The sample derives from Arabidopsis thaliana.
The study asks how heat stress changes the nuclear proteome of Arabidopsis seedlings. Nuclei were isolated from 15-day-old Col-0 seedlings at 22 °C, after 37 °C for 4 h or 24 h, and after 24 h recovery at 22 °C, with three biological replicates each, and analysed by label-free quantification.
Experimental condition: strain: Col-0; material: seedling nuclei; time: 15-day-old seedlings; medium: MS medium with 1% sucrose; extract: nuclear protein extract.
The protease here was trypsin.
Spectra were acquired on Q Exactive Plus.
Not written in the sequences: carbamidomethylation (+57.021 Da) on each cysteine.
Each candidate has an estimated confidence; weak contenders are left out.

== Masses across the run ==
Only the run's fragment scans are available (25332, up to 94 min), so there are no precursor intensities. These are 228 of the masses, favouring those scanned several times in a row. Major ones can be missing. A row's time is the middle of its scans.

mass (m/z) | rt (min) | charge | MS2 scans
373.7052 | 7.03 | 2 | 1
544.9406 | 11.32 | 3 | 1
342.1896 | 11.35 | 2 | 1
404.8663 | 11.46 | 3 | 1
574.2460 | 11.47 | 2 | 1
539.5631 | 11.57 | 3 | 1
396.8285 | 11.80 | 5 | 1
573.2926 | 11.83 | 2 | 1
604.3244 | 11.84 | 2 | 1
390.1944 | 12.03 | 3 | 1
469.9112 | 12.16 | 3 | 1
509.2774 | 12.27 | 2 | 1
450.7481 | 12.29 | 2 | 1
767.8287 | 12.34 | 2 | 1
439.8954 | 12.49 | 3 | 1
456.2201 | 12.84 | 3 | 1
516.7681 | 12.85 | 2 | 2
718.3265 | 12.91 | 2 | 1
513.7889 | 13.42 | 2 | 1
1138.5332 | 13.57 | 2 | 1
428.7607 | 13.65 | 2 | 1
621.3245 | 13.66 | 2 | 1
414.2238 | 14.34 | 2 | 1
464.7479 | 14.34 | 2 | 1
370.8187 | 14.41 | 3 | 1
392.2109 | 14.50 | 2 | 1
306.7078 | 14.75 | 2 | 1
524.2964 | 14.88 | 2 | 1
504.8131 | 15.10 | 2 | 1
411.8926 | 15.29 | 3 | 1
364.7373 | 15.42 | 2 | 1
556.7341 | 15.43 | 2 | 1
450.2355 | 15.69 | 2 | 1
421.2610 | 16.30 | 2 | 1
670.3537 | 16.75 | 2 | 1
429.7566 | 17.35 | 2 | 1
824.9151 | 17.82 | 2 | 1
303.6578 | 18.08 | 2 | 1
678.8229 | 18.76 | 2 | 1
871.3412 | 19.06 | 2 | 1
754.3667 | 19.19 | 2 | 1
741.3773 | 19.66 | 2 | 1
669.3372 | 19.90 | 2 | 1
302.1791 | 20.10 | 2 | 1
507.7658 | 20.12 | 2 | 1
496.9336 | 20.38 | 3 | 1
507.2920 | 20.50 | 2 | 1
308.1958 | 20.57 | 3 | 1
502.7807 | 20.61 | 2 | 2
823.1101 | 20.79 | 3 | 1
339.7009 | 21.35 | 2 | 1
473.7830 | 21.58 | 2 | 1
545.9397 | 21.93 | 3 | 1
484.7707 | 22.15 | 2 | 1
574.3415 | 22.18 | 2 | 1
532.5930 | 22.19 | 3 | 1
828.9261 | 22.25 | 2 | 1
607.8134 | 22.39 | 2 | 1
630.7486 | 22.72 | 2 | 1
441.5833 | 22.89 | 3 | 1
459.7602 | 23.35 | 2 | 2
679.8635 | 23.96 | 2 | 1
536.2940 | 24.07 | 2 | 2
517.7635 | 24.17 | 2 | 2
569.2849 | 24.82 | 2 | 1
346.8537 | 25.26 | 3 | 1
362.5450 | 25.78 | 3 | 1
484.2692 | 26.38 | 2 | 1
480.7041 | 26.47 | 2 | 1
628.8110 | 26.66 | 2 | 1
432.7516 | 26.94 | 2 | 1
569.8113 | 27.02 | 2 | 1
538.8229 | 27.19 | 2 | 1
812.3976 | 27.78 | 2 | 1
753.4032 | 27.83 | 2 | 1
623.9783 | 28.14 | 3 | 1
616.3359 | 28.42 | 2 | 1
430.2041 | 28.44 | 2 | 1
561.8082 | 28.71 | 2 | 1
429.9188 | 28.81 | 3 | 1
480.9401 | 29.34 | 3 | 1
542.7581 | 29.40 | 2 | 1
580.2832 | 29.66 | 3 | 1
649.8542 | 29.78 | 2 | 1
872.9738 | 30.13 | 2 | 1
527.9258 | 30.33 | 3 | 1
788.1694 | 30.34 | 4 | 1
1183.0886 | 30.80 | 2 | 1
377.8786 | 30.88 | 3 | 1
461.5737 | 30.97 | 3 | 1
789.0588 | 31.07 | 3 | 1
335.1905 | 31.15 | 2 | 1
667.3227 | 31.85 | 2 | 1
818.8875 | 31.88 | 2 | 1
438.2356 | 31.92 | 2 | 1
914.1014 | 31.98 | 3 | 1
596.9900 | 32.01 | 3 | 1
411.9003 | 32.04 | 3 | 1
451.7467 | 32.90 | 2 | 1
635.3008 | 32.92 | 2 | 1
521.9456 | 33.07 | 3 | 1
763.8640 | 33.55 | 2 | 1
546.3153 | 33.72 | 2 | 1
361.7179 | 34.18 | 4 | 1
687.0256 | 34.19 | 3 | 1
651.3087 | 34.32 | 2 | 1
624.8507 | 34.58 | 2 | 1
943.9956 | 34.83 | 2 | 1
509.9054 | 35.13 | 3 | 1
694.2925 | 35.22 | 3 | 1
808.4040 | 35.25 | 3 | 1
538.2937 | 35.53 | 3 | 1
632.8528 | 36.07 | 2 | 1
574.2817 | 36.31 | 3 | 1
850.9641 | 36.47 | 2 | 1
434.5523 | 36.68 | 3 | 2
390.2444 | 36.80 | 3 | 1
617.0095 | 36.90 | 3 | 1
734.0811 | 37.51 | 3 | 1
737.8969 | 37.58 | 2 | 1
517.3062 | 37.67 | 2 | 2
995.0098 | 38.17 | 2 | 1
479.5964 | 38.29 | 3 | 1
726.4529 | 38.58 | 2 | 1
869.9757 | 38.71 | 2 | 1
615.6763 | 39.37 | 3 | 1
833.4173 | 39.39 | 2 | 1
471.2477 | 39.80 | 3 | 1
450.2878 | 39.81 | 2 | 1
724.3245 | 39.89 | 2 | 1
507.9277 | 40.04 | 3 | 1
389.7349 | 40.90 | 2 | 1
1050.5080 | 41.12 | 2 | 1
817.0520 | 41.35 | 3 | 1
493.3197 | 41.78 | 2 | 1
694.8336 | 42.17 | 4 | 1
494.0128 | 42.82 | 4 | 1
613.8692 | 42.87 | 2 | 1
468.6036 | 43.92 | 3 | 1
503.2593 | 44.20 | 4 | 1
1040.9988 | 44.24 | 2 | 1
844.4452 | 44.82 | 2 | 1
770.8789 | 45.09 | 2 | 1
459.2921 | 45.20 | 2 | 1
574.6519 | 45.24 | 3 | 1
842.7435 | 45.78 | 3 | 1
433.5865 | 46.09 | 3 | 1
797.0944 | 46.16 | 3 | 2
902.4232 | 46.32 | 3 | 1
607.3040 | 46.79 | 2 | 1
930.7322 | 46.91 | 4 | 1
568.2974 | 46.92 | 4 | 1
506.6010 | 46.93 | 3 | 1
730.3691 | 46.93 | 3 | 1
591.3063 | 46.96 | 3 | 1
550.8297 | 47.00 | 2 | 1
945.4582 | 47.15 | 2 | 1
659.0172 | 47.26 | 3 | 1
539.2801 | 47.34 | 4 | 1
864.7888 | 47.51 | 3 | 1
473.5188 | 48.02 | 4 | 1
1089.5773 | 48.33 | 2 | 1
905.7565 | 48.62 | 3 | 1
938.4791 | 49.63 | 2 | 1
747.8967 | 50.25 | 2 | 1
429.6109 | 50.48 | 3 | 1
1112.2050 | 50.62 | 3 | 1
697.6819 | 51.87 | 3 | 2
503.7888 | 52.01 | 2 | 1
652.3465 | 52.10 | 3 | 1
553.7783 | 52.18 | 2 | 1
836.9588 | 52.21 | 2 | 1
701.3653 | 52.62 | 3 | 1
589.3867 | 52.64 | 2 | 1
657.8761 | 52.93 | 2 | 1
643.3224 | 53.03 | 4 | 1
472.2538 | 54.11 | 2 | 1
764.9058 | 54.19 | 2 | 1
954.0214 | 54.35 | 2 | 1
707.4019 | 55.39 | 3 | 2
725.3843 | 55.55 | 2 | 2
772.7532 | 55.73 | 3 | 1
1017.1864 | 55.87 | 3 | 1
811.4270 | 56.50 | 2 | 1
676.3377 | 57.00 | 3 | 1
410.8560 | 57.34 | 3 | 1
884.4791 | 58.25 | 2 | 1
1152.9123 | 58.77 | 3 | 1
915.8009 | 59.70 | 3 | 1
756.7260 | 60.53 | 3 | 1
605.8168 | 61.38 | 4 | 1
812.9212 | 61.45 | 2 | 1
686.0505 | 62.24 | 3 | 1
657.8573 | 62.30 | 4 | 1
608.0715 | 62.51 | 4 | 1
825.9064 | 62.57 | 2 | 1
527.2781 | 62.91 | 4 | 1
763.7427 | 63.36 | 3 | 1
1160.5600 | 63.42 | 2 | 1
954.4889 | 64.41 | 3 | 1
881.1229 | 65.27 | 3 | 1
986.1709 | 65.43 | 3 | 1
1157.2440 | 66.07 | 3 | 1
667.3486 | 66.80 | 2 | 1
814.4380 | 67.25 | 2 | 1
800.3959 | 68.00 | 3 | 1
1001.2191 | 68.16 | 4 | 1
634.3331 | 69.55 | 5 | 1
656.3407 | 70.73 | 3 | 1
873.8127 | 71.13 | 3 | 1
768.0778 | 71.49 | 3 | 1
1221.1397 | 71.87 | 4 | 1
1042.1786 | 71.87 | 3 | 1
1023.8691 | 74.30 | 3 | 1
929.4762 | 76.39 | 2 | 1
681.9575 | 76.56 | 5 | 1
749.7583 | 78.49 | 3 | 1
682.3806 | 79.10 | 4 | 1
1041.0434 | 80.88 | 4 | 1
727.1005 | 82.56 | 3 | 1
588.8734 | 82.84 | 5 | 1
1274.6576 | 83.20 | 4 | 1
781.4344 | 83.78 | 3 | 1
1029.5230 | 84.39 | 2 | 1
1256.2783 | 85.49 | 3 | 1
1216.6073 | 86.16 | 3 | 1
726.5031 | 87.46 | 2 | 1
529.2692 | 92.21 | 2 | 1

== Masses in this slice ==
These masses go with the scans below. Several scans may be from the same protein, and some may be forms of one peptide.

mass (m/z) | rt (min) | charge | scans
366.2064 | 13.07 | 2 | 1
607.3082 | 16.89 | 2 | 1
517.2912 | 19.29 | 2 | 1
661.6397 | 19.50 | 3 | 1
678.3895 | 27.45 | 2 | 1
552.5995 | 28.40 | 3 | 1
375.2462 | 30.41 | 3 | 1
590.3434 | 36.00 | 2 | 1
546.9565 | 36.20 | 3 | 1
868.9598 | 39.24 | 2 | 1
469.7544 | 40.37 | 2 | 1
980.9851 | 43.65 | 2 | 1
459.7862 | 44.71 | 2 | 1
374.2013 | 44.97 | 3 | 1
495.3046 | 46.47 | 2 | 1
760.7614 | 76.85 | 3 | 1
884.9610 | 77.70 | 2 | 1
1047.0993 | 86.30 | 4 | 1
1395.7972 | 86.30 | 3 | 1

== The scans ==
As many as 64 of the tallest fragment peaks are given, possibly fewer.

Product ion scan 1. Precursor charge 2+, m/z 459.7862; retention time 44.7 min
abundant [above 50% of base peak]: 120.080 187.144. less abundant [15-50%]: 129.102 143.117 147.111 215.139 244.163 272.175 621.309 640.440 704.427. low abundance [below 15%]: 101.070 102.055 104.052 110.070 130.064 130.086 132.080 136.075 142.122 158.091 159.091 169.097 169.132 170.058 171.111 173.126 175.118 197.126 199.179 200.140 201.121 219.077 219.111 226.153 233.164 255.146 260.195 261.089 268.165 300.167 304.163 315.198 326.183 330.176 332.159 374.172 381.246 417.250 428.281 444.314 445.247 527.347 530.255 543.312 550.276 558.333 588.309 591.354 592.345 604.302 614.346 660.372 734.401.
Marked peaks:
- a2, 187.144
- y6, 704.427
- b2, 215.139
- y1-H2O, 129.102
- y1, 147.111
- y5, 591.354
- internal-IM(+15.99)A, 332.159
- y1-NH3, 130.086
- internal-LIM(+15.99)A, 445.247
- y2, 260.195
- y4, 444.314
- y5-CH4SO, 527.347
- b2-H2O, 197.126
- imm. M, 104.052
Sequence: TLIM(+15.99)ALLK
Confidence: probable
From: Replication factor C subunit 3 (RFC3, Q8VXX4)

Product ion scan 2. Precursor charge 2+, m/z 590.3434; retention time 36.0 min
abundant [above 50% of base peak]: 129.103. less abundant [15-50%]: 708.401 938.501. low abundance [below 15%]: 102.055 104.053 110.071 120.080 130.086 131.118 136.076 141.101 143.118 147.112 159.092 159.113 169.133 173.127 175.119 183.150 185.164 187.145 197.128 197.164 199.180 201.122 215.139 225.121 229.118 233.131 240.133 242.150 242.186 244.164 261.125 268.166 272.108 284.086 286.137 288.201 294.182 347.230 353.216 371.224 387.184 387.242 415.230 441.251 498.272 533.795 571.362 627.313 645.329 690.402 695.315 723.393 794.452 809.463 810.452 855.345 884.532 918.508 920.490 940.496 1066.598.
Marked peaks:
- y1-H2O, 129.103
- y8, 938.501
- y6, 708.401
- imm. F, 120.080
- y1, 147.112
- y7, 809.463
- b2, 242.186
- b3, 371.224
- y1-NH3, 130.086
- y8-H2O, 920.490
- y2, 294.182
- y4, 498.272
- y9++, 533.795
- y3, 441.251
- imm. E, 102.055
- internal-PLG, 268.166
- b3-H2O, 353.216
- y9, 1066.598
Sequence: LKETPLGFFK
Confidence: confident
From: Ureidoglycolate hydrolase (At2g35810, A0A654EZ82)

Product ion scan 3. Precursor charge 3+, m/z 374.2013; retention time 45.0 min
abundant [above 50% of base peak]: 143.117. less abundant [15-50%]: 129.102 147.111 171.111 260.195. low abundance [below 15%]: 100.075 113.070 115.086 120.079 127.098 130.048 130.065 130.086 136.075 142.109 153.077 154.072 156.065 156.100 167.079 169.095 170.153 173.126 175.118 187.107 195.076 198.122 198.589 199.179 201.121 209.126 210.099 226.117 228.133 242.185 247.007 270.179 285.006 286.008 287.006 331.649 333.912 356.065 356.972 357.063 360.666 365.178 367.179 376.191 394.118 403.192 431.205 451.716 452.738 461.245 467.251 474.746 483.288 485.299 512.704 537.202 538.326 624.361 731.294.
Marked peaks: none
Sequence: not identified

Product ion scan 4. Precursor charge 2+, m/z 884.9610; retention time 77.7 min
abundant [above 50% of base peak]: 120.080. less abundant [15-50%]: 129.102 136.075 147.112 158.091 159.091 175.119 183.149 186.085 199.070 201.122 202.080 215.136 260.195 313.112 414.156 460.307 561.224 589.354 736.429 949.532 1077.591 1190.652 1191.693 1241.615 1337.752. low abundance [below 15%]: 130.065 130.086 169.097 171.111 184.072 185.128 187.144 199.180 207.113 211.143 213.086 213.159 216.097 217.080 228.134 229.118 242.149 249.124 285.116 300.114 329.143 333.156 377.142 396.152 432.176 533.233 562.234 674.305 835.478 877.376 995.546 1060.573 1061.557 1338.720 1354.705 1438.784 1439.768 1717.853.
Marked peaks:
- imm. F, 120.080
- y9, 1077.591
- y8, 949.532
- y6, 736.429
- y1-H2O, 129.102
- y11, 1337.752
- y1, 147.112
- y2, 260.195
- y4, 460.307
- b4-H2O, 313.112
- y5, 589.354
- internal-SE-H2O, 199.070
- b6-H2O, 561.224
- b3, 202.080
- internal-SI, 201.122
- b5-H2O, 414.156
- internal-TF, 249.124
- y7, 835.478
- internal-SE, 217.080
- b3-H2O, 184.072
- y9-NH3, 1060.573
- internal-LQ, 242.149
- y1-NH3, 130.086
- y12, 1438.784
- b7-H2O, 674.305
- b5, 432.176
Sequence: GGSETFLQNVFESILK
Confidence: confident
From: 2-oxoadipate dioxygenase/decarboxylase (AT9943_LOCUS2270, A0A7G2DTF4)

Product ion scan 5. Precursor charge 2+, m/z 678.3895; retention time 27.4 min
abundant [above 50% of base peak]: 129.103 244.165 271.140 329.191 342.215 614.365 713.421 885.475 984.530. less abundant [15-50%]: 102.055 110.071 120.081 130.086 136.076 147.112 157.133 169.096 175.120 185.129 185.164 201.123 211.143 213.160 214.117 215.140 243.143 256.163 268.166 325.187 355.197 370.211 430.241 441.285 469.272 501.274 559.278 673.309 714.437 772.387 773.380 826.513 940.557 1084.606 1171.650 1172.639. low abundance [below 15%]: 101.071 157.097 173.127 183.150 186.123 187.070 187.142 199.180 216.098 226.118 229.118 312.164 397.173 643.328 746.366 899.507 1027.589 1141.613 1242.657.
Marked peaks:
- y6, 614.365
- y7, 713.421
- a3, 244.165
- y3, 329.191
- y5, 501.274
- y12, 1171.650
- y1, 175.120
- a2, 157.133
- b2, 185.129
- y4, 430.241
- y8, 826.513
- y11, 1084.606
- y9, 940.557
- b7, 643.328
- b11, 1027.589
- y3-NH3, 312.164
- internal-ASG, 216.098
- y13, 1242.657
Sequence: IASGSNLVIATPGR
Confidence: confident
From: DEAD-box ATP-dependent RNA helicase 51 (RH51, Q9LIH9)

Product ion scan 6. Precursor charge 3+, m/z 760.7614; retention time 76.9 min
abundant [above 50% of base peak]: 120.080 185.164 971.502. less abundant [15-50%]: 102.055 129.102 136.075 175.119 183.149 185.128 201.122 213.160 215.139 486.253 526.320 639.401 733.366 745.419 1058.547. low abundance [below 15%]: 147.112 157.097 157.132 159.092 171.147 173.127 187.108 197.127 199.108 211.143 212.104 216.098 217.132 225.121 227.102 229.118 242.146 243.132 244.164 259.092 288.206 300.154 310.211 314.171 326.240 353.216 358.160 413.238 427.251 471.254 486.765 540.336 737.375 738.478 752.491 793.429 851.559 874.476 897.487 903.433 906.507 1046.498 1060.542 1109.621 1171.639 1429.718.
Marked peaks:
- y8, 971.502
- a2, 185.164
- b2, 213.160
- y9, 1058.547
- b6, 639.401
- y6, 745.419
- internal-LS, 201.122
- y8++, 486.253
- y1, 175.119
- b5, 526.320
- internal-EL-CO, 215.139
- internal-IA, 185.128
- imm. E, 102.055
- b7, 752.491
- internal-LS-CO, 173.127
- internal-IAE, 314.171
- internal-PE, 227.102
- y7, 874.476
- internal-VE, 229.118
- internal-EL-H2O, 225.121
- b8, 851.559
- internal-IA-CO, 157.132
- internal-VIAE, 413.238
- internal-EL, 243.132
- internal-EE, 259.092
- y10, 1171.639
- internal-PE-CO, 199.108
- y12, 1429.718
- internal-SQ, 216.098
- y2, 288.206
- b3, 326.240
- internal-VEE, 358.160
Sequence: LVIAELLVEELSPESQEIIR
Confidence: confident
From: 2-oxoadipate dioxygenase/decarboxylase (AT9943_LOCUS2270, A0A7G2DTF4)

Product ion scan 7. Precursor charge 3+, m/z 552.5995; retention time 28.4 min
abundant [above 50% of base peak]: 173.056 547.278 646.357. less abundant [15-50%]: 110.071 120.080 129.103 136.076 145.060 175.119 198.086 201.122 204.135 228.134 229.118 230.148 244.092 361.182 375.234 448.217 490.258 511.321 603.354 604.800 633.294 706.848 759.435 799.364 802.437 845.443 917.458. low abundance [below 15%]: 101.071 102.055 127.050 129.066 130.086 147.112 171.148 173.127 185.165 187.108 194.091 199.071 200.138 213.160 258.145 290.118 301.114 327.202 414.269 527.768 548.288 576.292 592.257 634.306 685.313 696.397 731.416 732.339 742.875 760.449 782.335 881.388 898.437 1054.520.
Marked peaks:
- b2, 173.056
- imm. F, 120.080
- y13++, 706.848
- y3, 375.234
- y1, 175.119
- a2, 145.060
- y4, 490.258
- b3, 244.092
- imm. H, 110.071
- y8, 917.458
- y5, 603.354
- y7, 802.437
- internal-LS, 201.122
- y11++, 604.800
- internal-LD, 229.118
- y10++, 576.292
- imm. Q, 101.071
- y9++, 527.768
- y6, 731.416
- b4, 301.114
- y9, 1054.520
- b15-H2O++, 732.339
- internal-LS-CO, 173.127
- internal-GA, 129.066
Sequence: DGAGFGPHDAQLDLSR
Confidence: confident
From: a variant or close relative of Ureidoglycolate hydrolase (At2g35810, A0A654EZ82)
Likely also present: VQVENDNVLVVSGER, charge 3, m/z 552.96; its peaks: b2 228.134, b3 327.202, y3 361.182, y4 448.217, y5 547.278, b6 685.313, y7 759.435

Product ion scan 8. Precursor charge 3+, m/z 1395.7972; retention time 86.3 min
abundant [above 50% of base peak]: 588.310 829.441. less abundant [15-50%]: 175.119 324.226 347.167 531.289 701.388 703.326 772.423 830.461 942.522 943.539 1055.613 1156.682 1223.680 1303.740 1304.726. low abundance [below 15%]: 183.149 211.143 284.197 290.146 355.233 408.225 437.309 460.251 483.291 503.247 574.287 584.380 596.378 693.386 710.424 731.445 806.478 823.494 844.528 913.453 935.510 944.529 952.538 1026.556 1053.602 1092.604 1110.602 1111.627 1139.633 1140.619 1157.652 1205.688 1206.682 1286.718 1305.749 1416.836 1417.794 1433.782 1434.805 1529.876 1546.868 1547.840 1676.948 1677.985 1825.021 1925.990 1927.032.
Marked peaks:
- y9, 829.441
- y6, 588.310
- y16-NH3++, 830.461
- y10, 942.522
- b12, 1223.680
- y8, 772.423
- y7, 701.388
- y13, 1303.740
- y5, 531.289
- y3, 347.167
- y11, 1055.613
- y1, 175.119
- y12, 1156.682
- internal-IPI, 324.226
- internal-PIYEAE, 703.326
- y4, 460.251
- internal-IP, 211.143
- y14, 1416.836
- y12-NH3, 1139.633
- b12-NH3, 1206.682
- b11, 1110.602
- b8, 823.494
- b9, 952.538
- internal-IP-CO, 183.149
- b12-H2O, 1205.688
- internal-PLLL, 437.309
- b6, 596.378
- y13-NH3, 1286.718
- b8-NH3, 806.478
- b10, 1053.602
- internal-PIYE, 503.247
- internal-PLLLFF, 731.445
- internal-PIYEA, 574.287
- y15, 1529.876
- y16, 1676.948
- b5, 483.291
- b4, 355.233
- internal-PLLLF, 584.380
- internal-LFF, 408.225
- b9-NH3, 935.510
- b7-NH3, 693.386
- b11-H2O, 1092.604
- b3, 284.197
- b7, 710.424
- y2, 290.146
- b18, 1925.990
Sequence: GILAQLNLETGIPIYEAEPLLLFFILFTLLGAIGALGDR
Confidence: confident
From: Photosystem II 22 kDa protein, chloroplastic (PSBS, Q9XF91)

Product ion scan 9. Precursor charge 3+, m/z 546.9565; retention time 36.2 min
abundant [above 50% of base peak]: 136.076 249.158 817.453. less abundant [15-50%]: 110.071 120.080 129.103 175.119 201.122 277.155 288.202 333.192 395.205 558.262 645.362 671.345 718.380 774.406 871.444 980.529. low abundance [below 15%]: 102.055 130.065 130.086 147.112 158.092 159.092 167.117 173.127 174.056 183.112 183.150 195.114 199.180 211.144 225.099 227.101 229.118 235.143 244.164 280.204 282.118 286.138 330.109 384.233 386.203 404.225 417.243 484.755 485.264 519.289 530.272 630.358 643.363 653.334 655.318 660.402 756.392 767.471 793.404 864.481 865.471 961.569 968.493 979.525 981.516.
Marked peaks:
- imm. Y, 136.076
- internal-LY-CO, 249.158
- y7, 871.444
- b6, 671.345
- b5, 558.262
- internal-LY, 277.155
- y5, 645.362
- y1, 175.119
- b4, 395.205
- y2, 288.202
- imm. H, 110.071
- y6, 774.406
- internal-EV-CO, 201.122
- y8++, 484.755
- b3, 282.118
- internal-EV, 229.118
- internal-PP-CO, 167.117
- a5, 530.272
- y3, 417.243
- internal-PP, 195.114
- internal-PE, 227.101
- y6-H2O, 756.392
- internal-IP, 211.144
- imm. E, 102.055
- y8, 968.493
- internal-IP-CO, 183.150
- y1-NH3, 158.092
- b6-H2O, 653.334
- b8, 865.471
Sequence: SGHLYIPPEVEEIR
Confidence: confident
From: Ureidoglycolate hydrolase (At2g35810, A0A654EZ82)

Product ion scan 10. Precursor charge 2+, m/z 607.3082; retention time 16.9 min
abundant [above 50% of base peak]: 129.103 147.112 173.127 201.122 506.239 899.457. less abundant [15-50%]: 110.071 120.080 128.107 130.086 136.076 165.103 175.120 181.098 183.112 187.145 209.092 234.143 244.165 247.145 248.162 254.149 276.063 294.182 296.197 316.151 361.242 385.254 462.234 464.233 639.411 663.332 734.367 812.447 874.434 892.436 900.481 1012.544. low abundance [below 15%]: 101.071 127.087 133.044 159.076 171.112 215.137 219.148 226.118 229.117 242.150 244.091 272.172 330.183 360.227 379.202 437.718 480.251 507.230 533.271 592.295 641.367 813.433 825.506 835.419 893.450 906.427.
Marked peaks:
- y1-H2O, 129.103
- y1, 147.112
- y7, 734.367
- y6, 663.332
- b5-H2O, 462.234
- y9, 892.436
- y2, 234.143
- b2, 209.092
- y1-NH3, 130.086
- y4, 464.233
- a2, 181.098
- a3, 294.182
- y9-H2O, 874.434
- b6-H2O, 533.271
- y8, 835.419
- b4, 379.202
- y5, 592.295
- y9-H2O++, 437.718
- b5, 480.251
- imm. Q, 101.071
Sequence: (-17.03)-QPIGTAAQTESK
Confidence: confident
From: Probable aquaporin PIP1-5 (PIP1-5, Q8LAA6)

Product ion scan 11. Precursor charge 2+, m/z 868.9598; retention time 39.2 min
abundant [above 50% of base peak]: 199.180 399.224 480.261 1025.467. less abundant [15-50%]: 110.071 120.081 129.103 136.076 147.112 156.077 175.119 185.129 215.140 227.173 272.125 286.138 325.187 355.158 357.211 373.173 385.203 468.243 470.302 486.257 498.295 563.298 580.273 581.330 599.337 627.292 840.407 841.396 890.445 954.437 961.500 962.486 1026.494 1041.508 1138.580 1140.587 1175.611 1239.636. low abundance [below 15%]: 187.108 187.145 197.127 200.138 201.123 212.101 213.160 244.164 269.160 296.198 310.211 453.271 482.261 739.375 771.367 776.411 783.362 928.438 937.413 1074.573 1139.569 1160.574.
Marked peaks:
- y4, 480.261
- y10, 1025.467
- a2, 199.180
- b4, 399.224
- y1, 156.077
- b2, 227.173
- y12, 1239.636
- y9, 954.437
- y8, 840.407
- internal-LGD, 286.138
- b6-H2O, 581.330
- y5, 627.292
- y11, 1138.580
- imm. H, 110.071
- b6, 599.337
- y5-CH4SO, 563.298
- internal-PNI, 325.187
- y12-CH4SO, 1175.611
- internal-GDVT, 373.173
- internal-GDV, 272.125
- y9-CH4SO, 890.445
- internal-TI, 215.140
- internal-IA, 185.129
- b5, 498.295
- internal-TI-CO, 187.145
- internal-VT, 201.123
- y11-CH4SO, 1074.573
- y9-NH3, 937.413
- y2, 269.160
- y8-CH4SO, 776.411
- internal-TI-H2O, 197.127
Sequence: LLGDVTIANGGVM(+15.99)PNIH
Confidence: confident
From: Histone H2A.6 (RAT5, Q9LD28) (or a close relative)

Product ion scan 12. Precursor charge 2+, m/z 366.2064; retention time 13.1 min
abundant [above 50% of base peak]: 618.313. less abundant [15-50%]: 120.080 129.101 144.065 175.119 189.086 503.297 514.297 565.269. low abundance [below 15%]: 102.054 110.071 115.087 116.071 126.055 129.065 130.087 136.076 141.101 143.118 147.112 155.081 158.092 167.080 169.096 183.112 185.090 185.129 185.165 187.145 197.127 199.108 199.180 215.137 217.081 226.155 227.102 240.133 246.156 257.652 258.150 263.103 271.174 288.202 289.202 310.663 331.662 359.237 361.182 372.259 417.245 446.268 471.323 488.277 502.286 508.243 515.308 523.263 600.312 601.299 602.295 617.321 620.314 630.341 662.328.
Marked peaks:
- y6, 618.313
- y1, 175.119
- y2, 288.202
- y6-H2O, 600.312
- y6-NH3, 601.299
- y1-NH3, 158.092
- y3, 359.237
- b3-H2O, 240.133
- a2, 143.118
- y2-NH3, 271.174
Sequence: LGSDAIR
Confidence: possible

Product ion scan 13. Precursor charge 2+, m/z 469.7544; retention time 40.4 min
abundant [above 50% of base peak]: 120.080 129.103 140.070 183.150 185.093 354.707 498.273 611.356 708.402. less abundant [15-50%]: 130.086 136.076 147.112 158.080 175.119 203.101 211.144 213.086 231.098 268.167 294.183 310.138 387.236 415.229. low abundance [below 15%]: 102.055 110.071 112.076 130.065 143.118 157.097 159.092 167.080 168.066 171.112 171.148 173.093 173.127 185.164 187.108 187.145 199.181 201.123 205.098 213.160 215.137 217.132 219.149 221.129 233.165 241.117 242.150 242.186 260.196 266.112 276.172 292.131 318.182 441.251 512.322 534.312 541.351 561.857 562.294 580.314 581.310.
Relative to scan 2, this peptide measures about 241.18 Da lighter. The peaks in common include that scan's y1, y2, y3, y4 and y6.
Marked peaks:
- imm. F, 120.080
- y4, 498.273
- y6, 708.402
- internal-PL-CO, 183.150
- y6++, 354.707
- y1-H2O, 129.103
- y5, 611.356
- a2, 203.101
- y1, 147.112
- y2, 294.183
- b2-H2O, 213.086
- internal-PL, 211.144
- y1-NH3, 130.086
- internal-PLG, 268.167
- b3-H2O, 310.138
- b2, 231.098
- a1, 102.055
- y3, 441.251
- internal-LG-CO, 143.118
- y2-H2O, 276.172
- internal-LGF, 318.182
- internal-LG, 171.112
- internal-GF, 205.098
Sequence: ETPLGFFK
Confidence: confident
From: Ureidoglycolate hydrolase (At2g35810, A0A654EZ82)

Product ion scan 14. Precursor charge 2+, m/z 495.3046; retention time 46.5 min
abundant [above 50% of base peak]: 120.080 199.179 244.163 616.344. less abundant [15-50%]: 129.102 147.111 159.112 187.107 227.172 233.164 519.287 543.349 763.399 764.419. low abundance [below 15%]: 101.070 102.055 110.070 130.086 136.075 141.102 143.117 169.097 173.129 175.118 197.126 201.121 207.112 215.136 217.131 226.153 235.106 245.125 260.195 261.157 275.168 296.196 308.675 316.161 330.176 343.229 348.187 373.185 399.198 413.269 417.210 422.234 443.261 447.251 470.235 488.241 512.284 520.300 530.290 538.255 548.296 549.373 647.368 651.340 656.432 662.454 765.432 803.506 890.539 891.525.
Marked peaks:
- imm. F, 120.080
- y2, 244.163
- y1-H2O, 129.102
- a2, 159.112
- b2, 187.107
- y5, 543.349
- y1, 147.111
- y8, 890.539
- y6, 656.432
- b3-H2O, 316.161
- y7, 803.506
- y2-H2O, 226.153
- y1-NH3, 130.086
- y3, 343.229
- b2-H2O, 169.097
- b6, 647.368
Sequence: VSFISLVPK
Confidence: confident
From: 4-coumarate--CoA ligase-like 7 (4CLL7, Q9M0X9)

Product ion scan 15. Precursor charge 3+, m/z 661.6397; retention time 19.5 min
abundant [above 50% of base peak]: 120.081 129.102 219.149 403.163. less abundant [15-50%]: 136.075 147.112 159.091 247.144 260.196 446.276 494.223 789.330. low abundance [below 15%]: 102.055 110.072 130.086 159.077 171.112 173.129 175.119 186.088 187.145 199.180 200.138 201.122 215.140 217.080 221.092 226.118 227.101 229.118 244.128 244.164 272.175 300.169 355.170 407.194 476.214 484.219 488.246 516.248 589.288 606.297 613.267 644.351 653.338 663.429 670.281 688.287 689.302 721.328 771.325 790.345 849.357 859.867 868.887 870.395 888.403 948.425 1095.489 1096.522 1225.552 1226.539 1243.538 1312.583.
Marked peaks: none
Sequence: no confident match

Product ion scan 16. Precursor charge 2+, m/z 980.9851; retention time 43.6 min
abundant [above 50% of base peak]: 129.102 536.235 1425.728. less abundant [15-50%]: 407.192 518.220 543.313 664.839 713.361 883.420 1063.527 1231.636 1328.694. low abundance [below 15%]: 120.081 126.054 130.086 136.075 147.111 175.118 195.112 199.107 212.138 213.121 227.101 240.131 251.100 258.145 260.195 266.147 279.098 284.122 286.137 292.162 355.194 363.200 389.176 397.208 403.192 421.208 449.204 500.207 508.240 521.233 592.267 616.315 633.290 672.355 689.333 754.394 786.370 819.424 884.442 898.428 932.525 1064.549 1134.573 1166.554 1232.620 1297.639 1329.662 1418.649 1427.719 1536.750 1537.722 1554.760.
Marked peaks:
- y1-H2O, 129.102
- y13, 1425.728
- b4, 536.235
- b4-H2O, 518.220
- y5, 543.313
- y12, 1328.694
- y13++, 713.361
- y11, 1231.636
- y9, 1063.527
- b3, 407.192
- y12++, 664.839
- internal-PP, 195.112
- a2, 251.100
- y2, 260.195
- internal-KE-H2O, 240.131
- y1, 147.111
- internal-PPPA, 363.200
- b5, 633.290
- imm. Y, 136.075
- b3-H2O, 389.176
- internal-YKE, 421.208
- imm. F, 120.081
- y6, 672.355
- y14, 1554.760
- internal-YK, 292.162
- a4, 508.240
- b2, 279.098
- internal-KE, 258.145
- internal-EPG, 284.122
- y14-H2O, 1536.750
- internal-PPA, 266.147
- b8, 898.428
- y7, 819.424
- y10, 1134.573
- internal-YKE-H2O, 403.192
- y1-NH3, 130.086
- b12, 1418.649
- internal-PFFE, 521.233
- internal-PGEL, 397.208
- internal-KEP, 355.194
- y14-NH3, 1537.722
- internal-EP, 227.101
- y11++, 616.315
- internal-EP-CO, 199.107
Sequence: DYKEPPPAPFFEPGELK
Confidence: confident
From: Probable aquaporin PIP1-5 (PIP1-5, Q8LAA6)

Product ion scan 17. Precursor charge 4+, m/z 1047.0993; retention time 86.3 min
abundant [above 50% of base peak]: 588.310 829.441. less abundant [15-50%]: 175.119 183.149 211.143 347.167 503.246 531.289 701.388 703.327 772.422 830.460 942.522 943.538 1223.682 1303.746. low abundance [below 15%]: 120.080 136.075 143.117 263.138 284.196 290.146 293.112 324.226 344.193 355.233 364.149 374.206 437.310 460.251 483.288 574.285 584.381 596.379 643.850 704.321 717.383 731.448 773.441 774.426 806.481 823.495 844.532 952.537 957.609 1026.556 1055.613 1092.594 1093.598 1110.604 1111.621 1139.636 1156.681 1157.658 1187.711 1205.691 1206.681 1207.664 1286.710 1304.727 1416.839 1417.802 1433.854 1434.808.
Same neutral mass as scan 8, at another charge and at about the same time. The peaks in common include scan 8's y7, y8, y9, y10, y11, y12, y13 and y14.
Marked peaks:
- y9, 829.441
- y6, 588.310
- y10, 942.522
- b12, 1223.682
- internal-IP, 211.143
- internal-PIYE, 503.246
- y8, 772.422
- y5, 531.289
- internal-IP-CO, 183.149
- y7, 701.388
- internal-PIYEAE, 703.327
- y3, 347.167
- y1, 175.119
- y13, 1303.746
- imm. F, 120.080
- y4, 460.251
- b11, 1110.604
- imm. Y, 136.075
- y12, 1156.681
- b12-NH3, 1206.681
- y11, 1055.613
- b3, 284.196
- internal-YE, 293.112
- internal-PLLLFF, 731.448
- internal-IPI, 324.226
- internal-PIYEA, 574.285
- internal-PIY, 374.206
- b12-H2O, 1205.691
- internal-YEA, 364.149
- y14, 1416.839
- b5, 483.288
- b4, 355.233
- b6, 596.379
- y12-NH3, 1139.636
- b8, 823.495
- b11-NH3, 1093.598
- internal-PLLL, 437.310
- b14, 1433.854
- internal-PLLLF, 584.381
- b9, 952.537
- b11-H2O, 1092.594
- y13-NH3++, 643.850
- b8-NH3, 806.481
- y13-NH3, 1286.710
- y2, 290.146
- a2, 143.117
Sequence: GILAQLNLETGIPIYEAEPLLLFFILFTLLGAIGALGDR
Confidence: confident
From: Photosystem II 22 kDa protein, chloroplastic (PSBS, Q9XF91)

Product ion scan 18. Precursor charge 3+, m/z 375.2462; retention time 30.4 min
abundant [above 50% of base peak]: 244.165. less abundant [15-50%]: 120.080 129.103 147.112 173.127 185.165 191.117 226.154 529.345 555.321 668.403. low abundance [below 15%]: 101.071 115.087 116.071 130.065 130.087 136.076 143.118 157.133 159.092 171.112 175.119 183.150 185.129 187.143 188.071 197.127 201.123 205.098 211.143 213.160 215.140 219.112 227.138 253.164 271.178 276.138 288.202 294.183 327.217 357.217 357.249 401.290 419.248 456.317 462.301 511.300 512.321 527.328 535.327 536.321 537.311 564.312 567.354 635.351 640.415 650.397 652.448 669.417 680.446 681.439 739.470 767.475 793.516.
Marked peaks:
- y2, 244.165
- a2, 173.127
- b5, 555.321
- y1, 147.112
- y1-H2O, 129.103
- b6, 668.403
- y2-H2O, 226.154
- internal-LV-CO, 185.165
- b5-H2O, 537.311
- y3, 357.249
- y4, 456.317
- a6, 640.415
- y1-NH3, 130.087
- internal-TL-CO, 187.143
- b2, 201.123
- a5, 527.328
- internal-LV, 213.160
- b7, 767.475
- internal-LP, 211.143
- internal-LP-CO, 183.150
- y6-NH3++, 327.217
- y6-H2O, 652.448
- b6-H2O, 650.397
- y2-NH3, 227.138
- internal-TL-H2O, 197.127
- y8++, 462.301
- internal-TL, 215.140
Sequence: SLRPTLVLPK
Confidence: confident
From: 4-coumarate--CoA ligase-like 7 (4CLL7, Q9M0X9)

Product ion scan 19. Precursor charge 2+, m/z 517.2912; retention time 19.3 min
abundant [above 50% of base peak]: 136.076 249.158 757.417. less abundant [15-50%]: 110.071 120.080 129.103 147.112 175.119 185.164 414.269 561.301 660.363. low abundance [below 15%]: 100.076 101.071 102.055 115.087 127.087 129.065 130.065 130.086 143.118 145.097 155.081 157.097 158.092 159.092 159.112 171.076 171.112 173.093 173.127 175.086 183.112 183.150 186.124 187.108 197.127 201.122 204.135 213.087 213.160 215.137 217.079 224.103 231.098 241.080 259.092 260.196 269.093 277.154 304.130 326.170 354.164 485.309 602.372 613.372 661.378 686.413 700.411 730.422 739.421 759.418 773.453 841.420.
Marked peaks:
- imm. Y, 136.076
- a2, 249.158
- y9, 757.417
- y1-H2O, 129.103
- y4, 414.269
- y1, 147.112
- b2, 277.154
- y1-NH3, 130.086
- y2, 204.135
- y7, 613.372
- internal-IG-CO, 143.118
- internal-GA-CO, 101.071
- y5, 485.309
- y2-H2O, 186.124
- y2-NH3, 187.108
- internal-IG, 171.112
- internal-GA, 129.065
- y8, 700.411
- y9-H2O, 739.421
Sequence: YIGSGAAPLGK
Confidence: confident
From: 4-coumarate--CoA ligase-like 7 (4CLL7, Q9M0X9)

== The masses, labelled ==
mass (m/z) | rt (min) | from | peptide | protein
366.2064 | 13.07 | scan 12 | LGSDAIR (uncertain) | -
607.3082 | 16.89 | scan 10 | (-17.03)-QPIGTAAQTESK | PIP1-5
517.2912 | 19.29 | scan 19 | YIGSGAAPLGK | 4CLL7
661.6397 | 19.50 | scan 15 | unlabelled | -
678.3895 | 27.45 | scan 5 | IASGSNLVIATPGR | RH51
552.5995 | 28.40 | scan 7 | DGAGFGPHDAQLDLSR | a variant or close relative of Ureidoglycolate hydrolase (A0A654EZ82)
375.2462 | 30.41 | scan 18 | SLRPTLVLPK | 4CLL7
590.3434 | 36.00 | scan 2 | LKETPLGFFK | Ureidoglycolate hydrolase (A0A654EZ82)
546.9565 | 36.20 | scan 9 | SGHLYIPPEVEEIR | Ureidoglycolate hydrolase (A0A654EZ82)
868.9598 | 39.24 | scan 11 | LLGDVTIANGGVM(+15.99)PNIH | RAT5 (or a close relative)
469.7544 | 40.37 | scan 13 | ETPLGFFK | Ureidoglycolate hydrolase (A0A654EZ82)
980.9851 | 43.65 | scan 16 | DYKEPPPAPFFEPGELK | PIP1-5
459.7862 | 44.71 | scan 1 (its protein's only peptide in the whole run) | TLIM(+15.99)ALLK | RFC3 (rests on one peptide)
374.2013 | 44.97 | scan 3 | unlabelled | -
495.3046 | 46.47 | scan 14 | VSFISLVPK | 4CLL7
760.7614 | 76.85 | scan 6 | LVIAELLVEELSPESQEIIR | 2-oxoadipate dioxygenase/decarboxylase (A0A7G2DTF4)
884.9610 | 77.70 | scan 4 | GGSETFLQNVFESILK | 2-oxoadipate dioxygenase/decarboxylase (A0A7G2DTF4)
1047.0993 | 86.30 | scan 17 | GILAQLNLETGIPIYEAEPLLLFFILFTLLGAIGALGDR | PSBS
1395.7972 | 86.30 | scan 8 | GILAQLNLETGIPIYEAEPLLLFFILFTLLGAIGALGDR | PSBS

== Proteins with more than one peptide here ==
- Scans 2, 7, 9 and 13: 4 peptides of Ureidoglycolate hydrolase (At2g35810, A0A654EZ82) or of its close relatives.
- Scans 4 and 6: 2 peptides of 2-oxoadipate dioxygenase/decarboxylase (AT9943_LOCUS2270, A0A7G2DTF4). These scans cover residues 14-29 and 122-141 of its 622 residues.
- Scans 10 and 16: 2 peptides of Probable aquaporin PIP1-5 (PIP1-5, Q8LAA6). These scans cover residues 19-47 of its 287 residues.
- Scans 14, 18 and 19: 3 peptides of 4-coumarate--CoA ligase-like 7 (4CLL7, Q9M0X9). These scans cover residues 14-23, 311-321 and 517-525 of its 544 residues.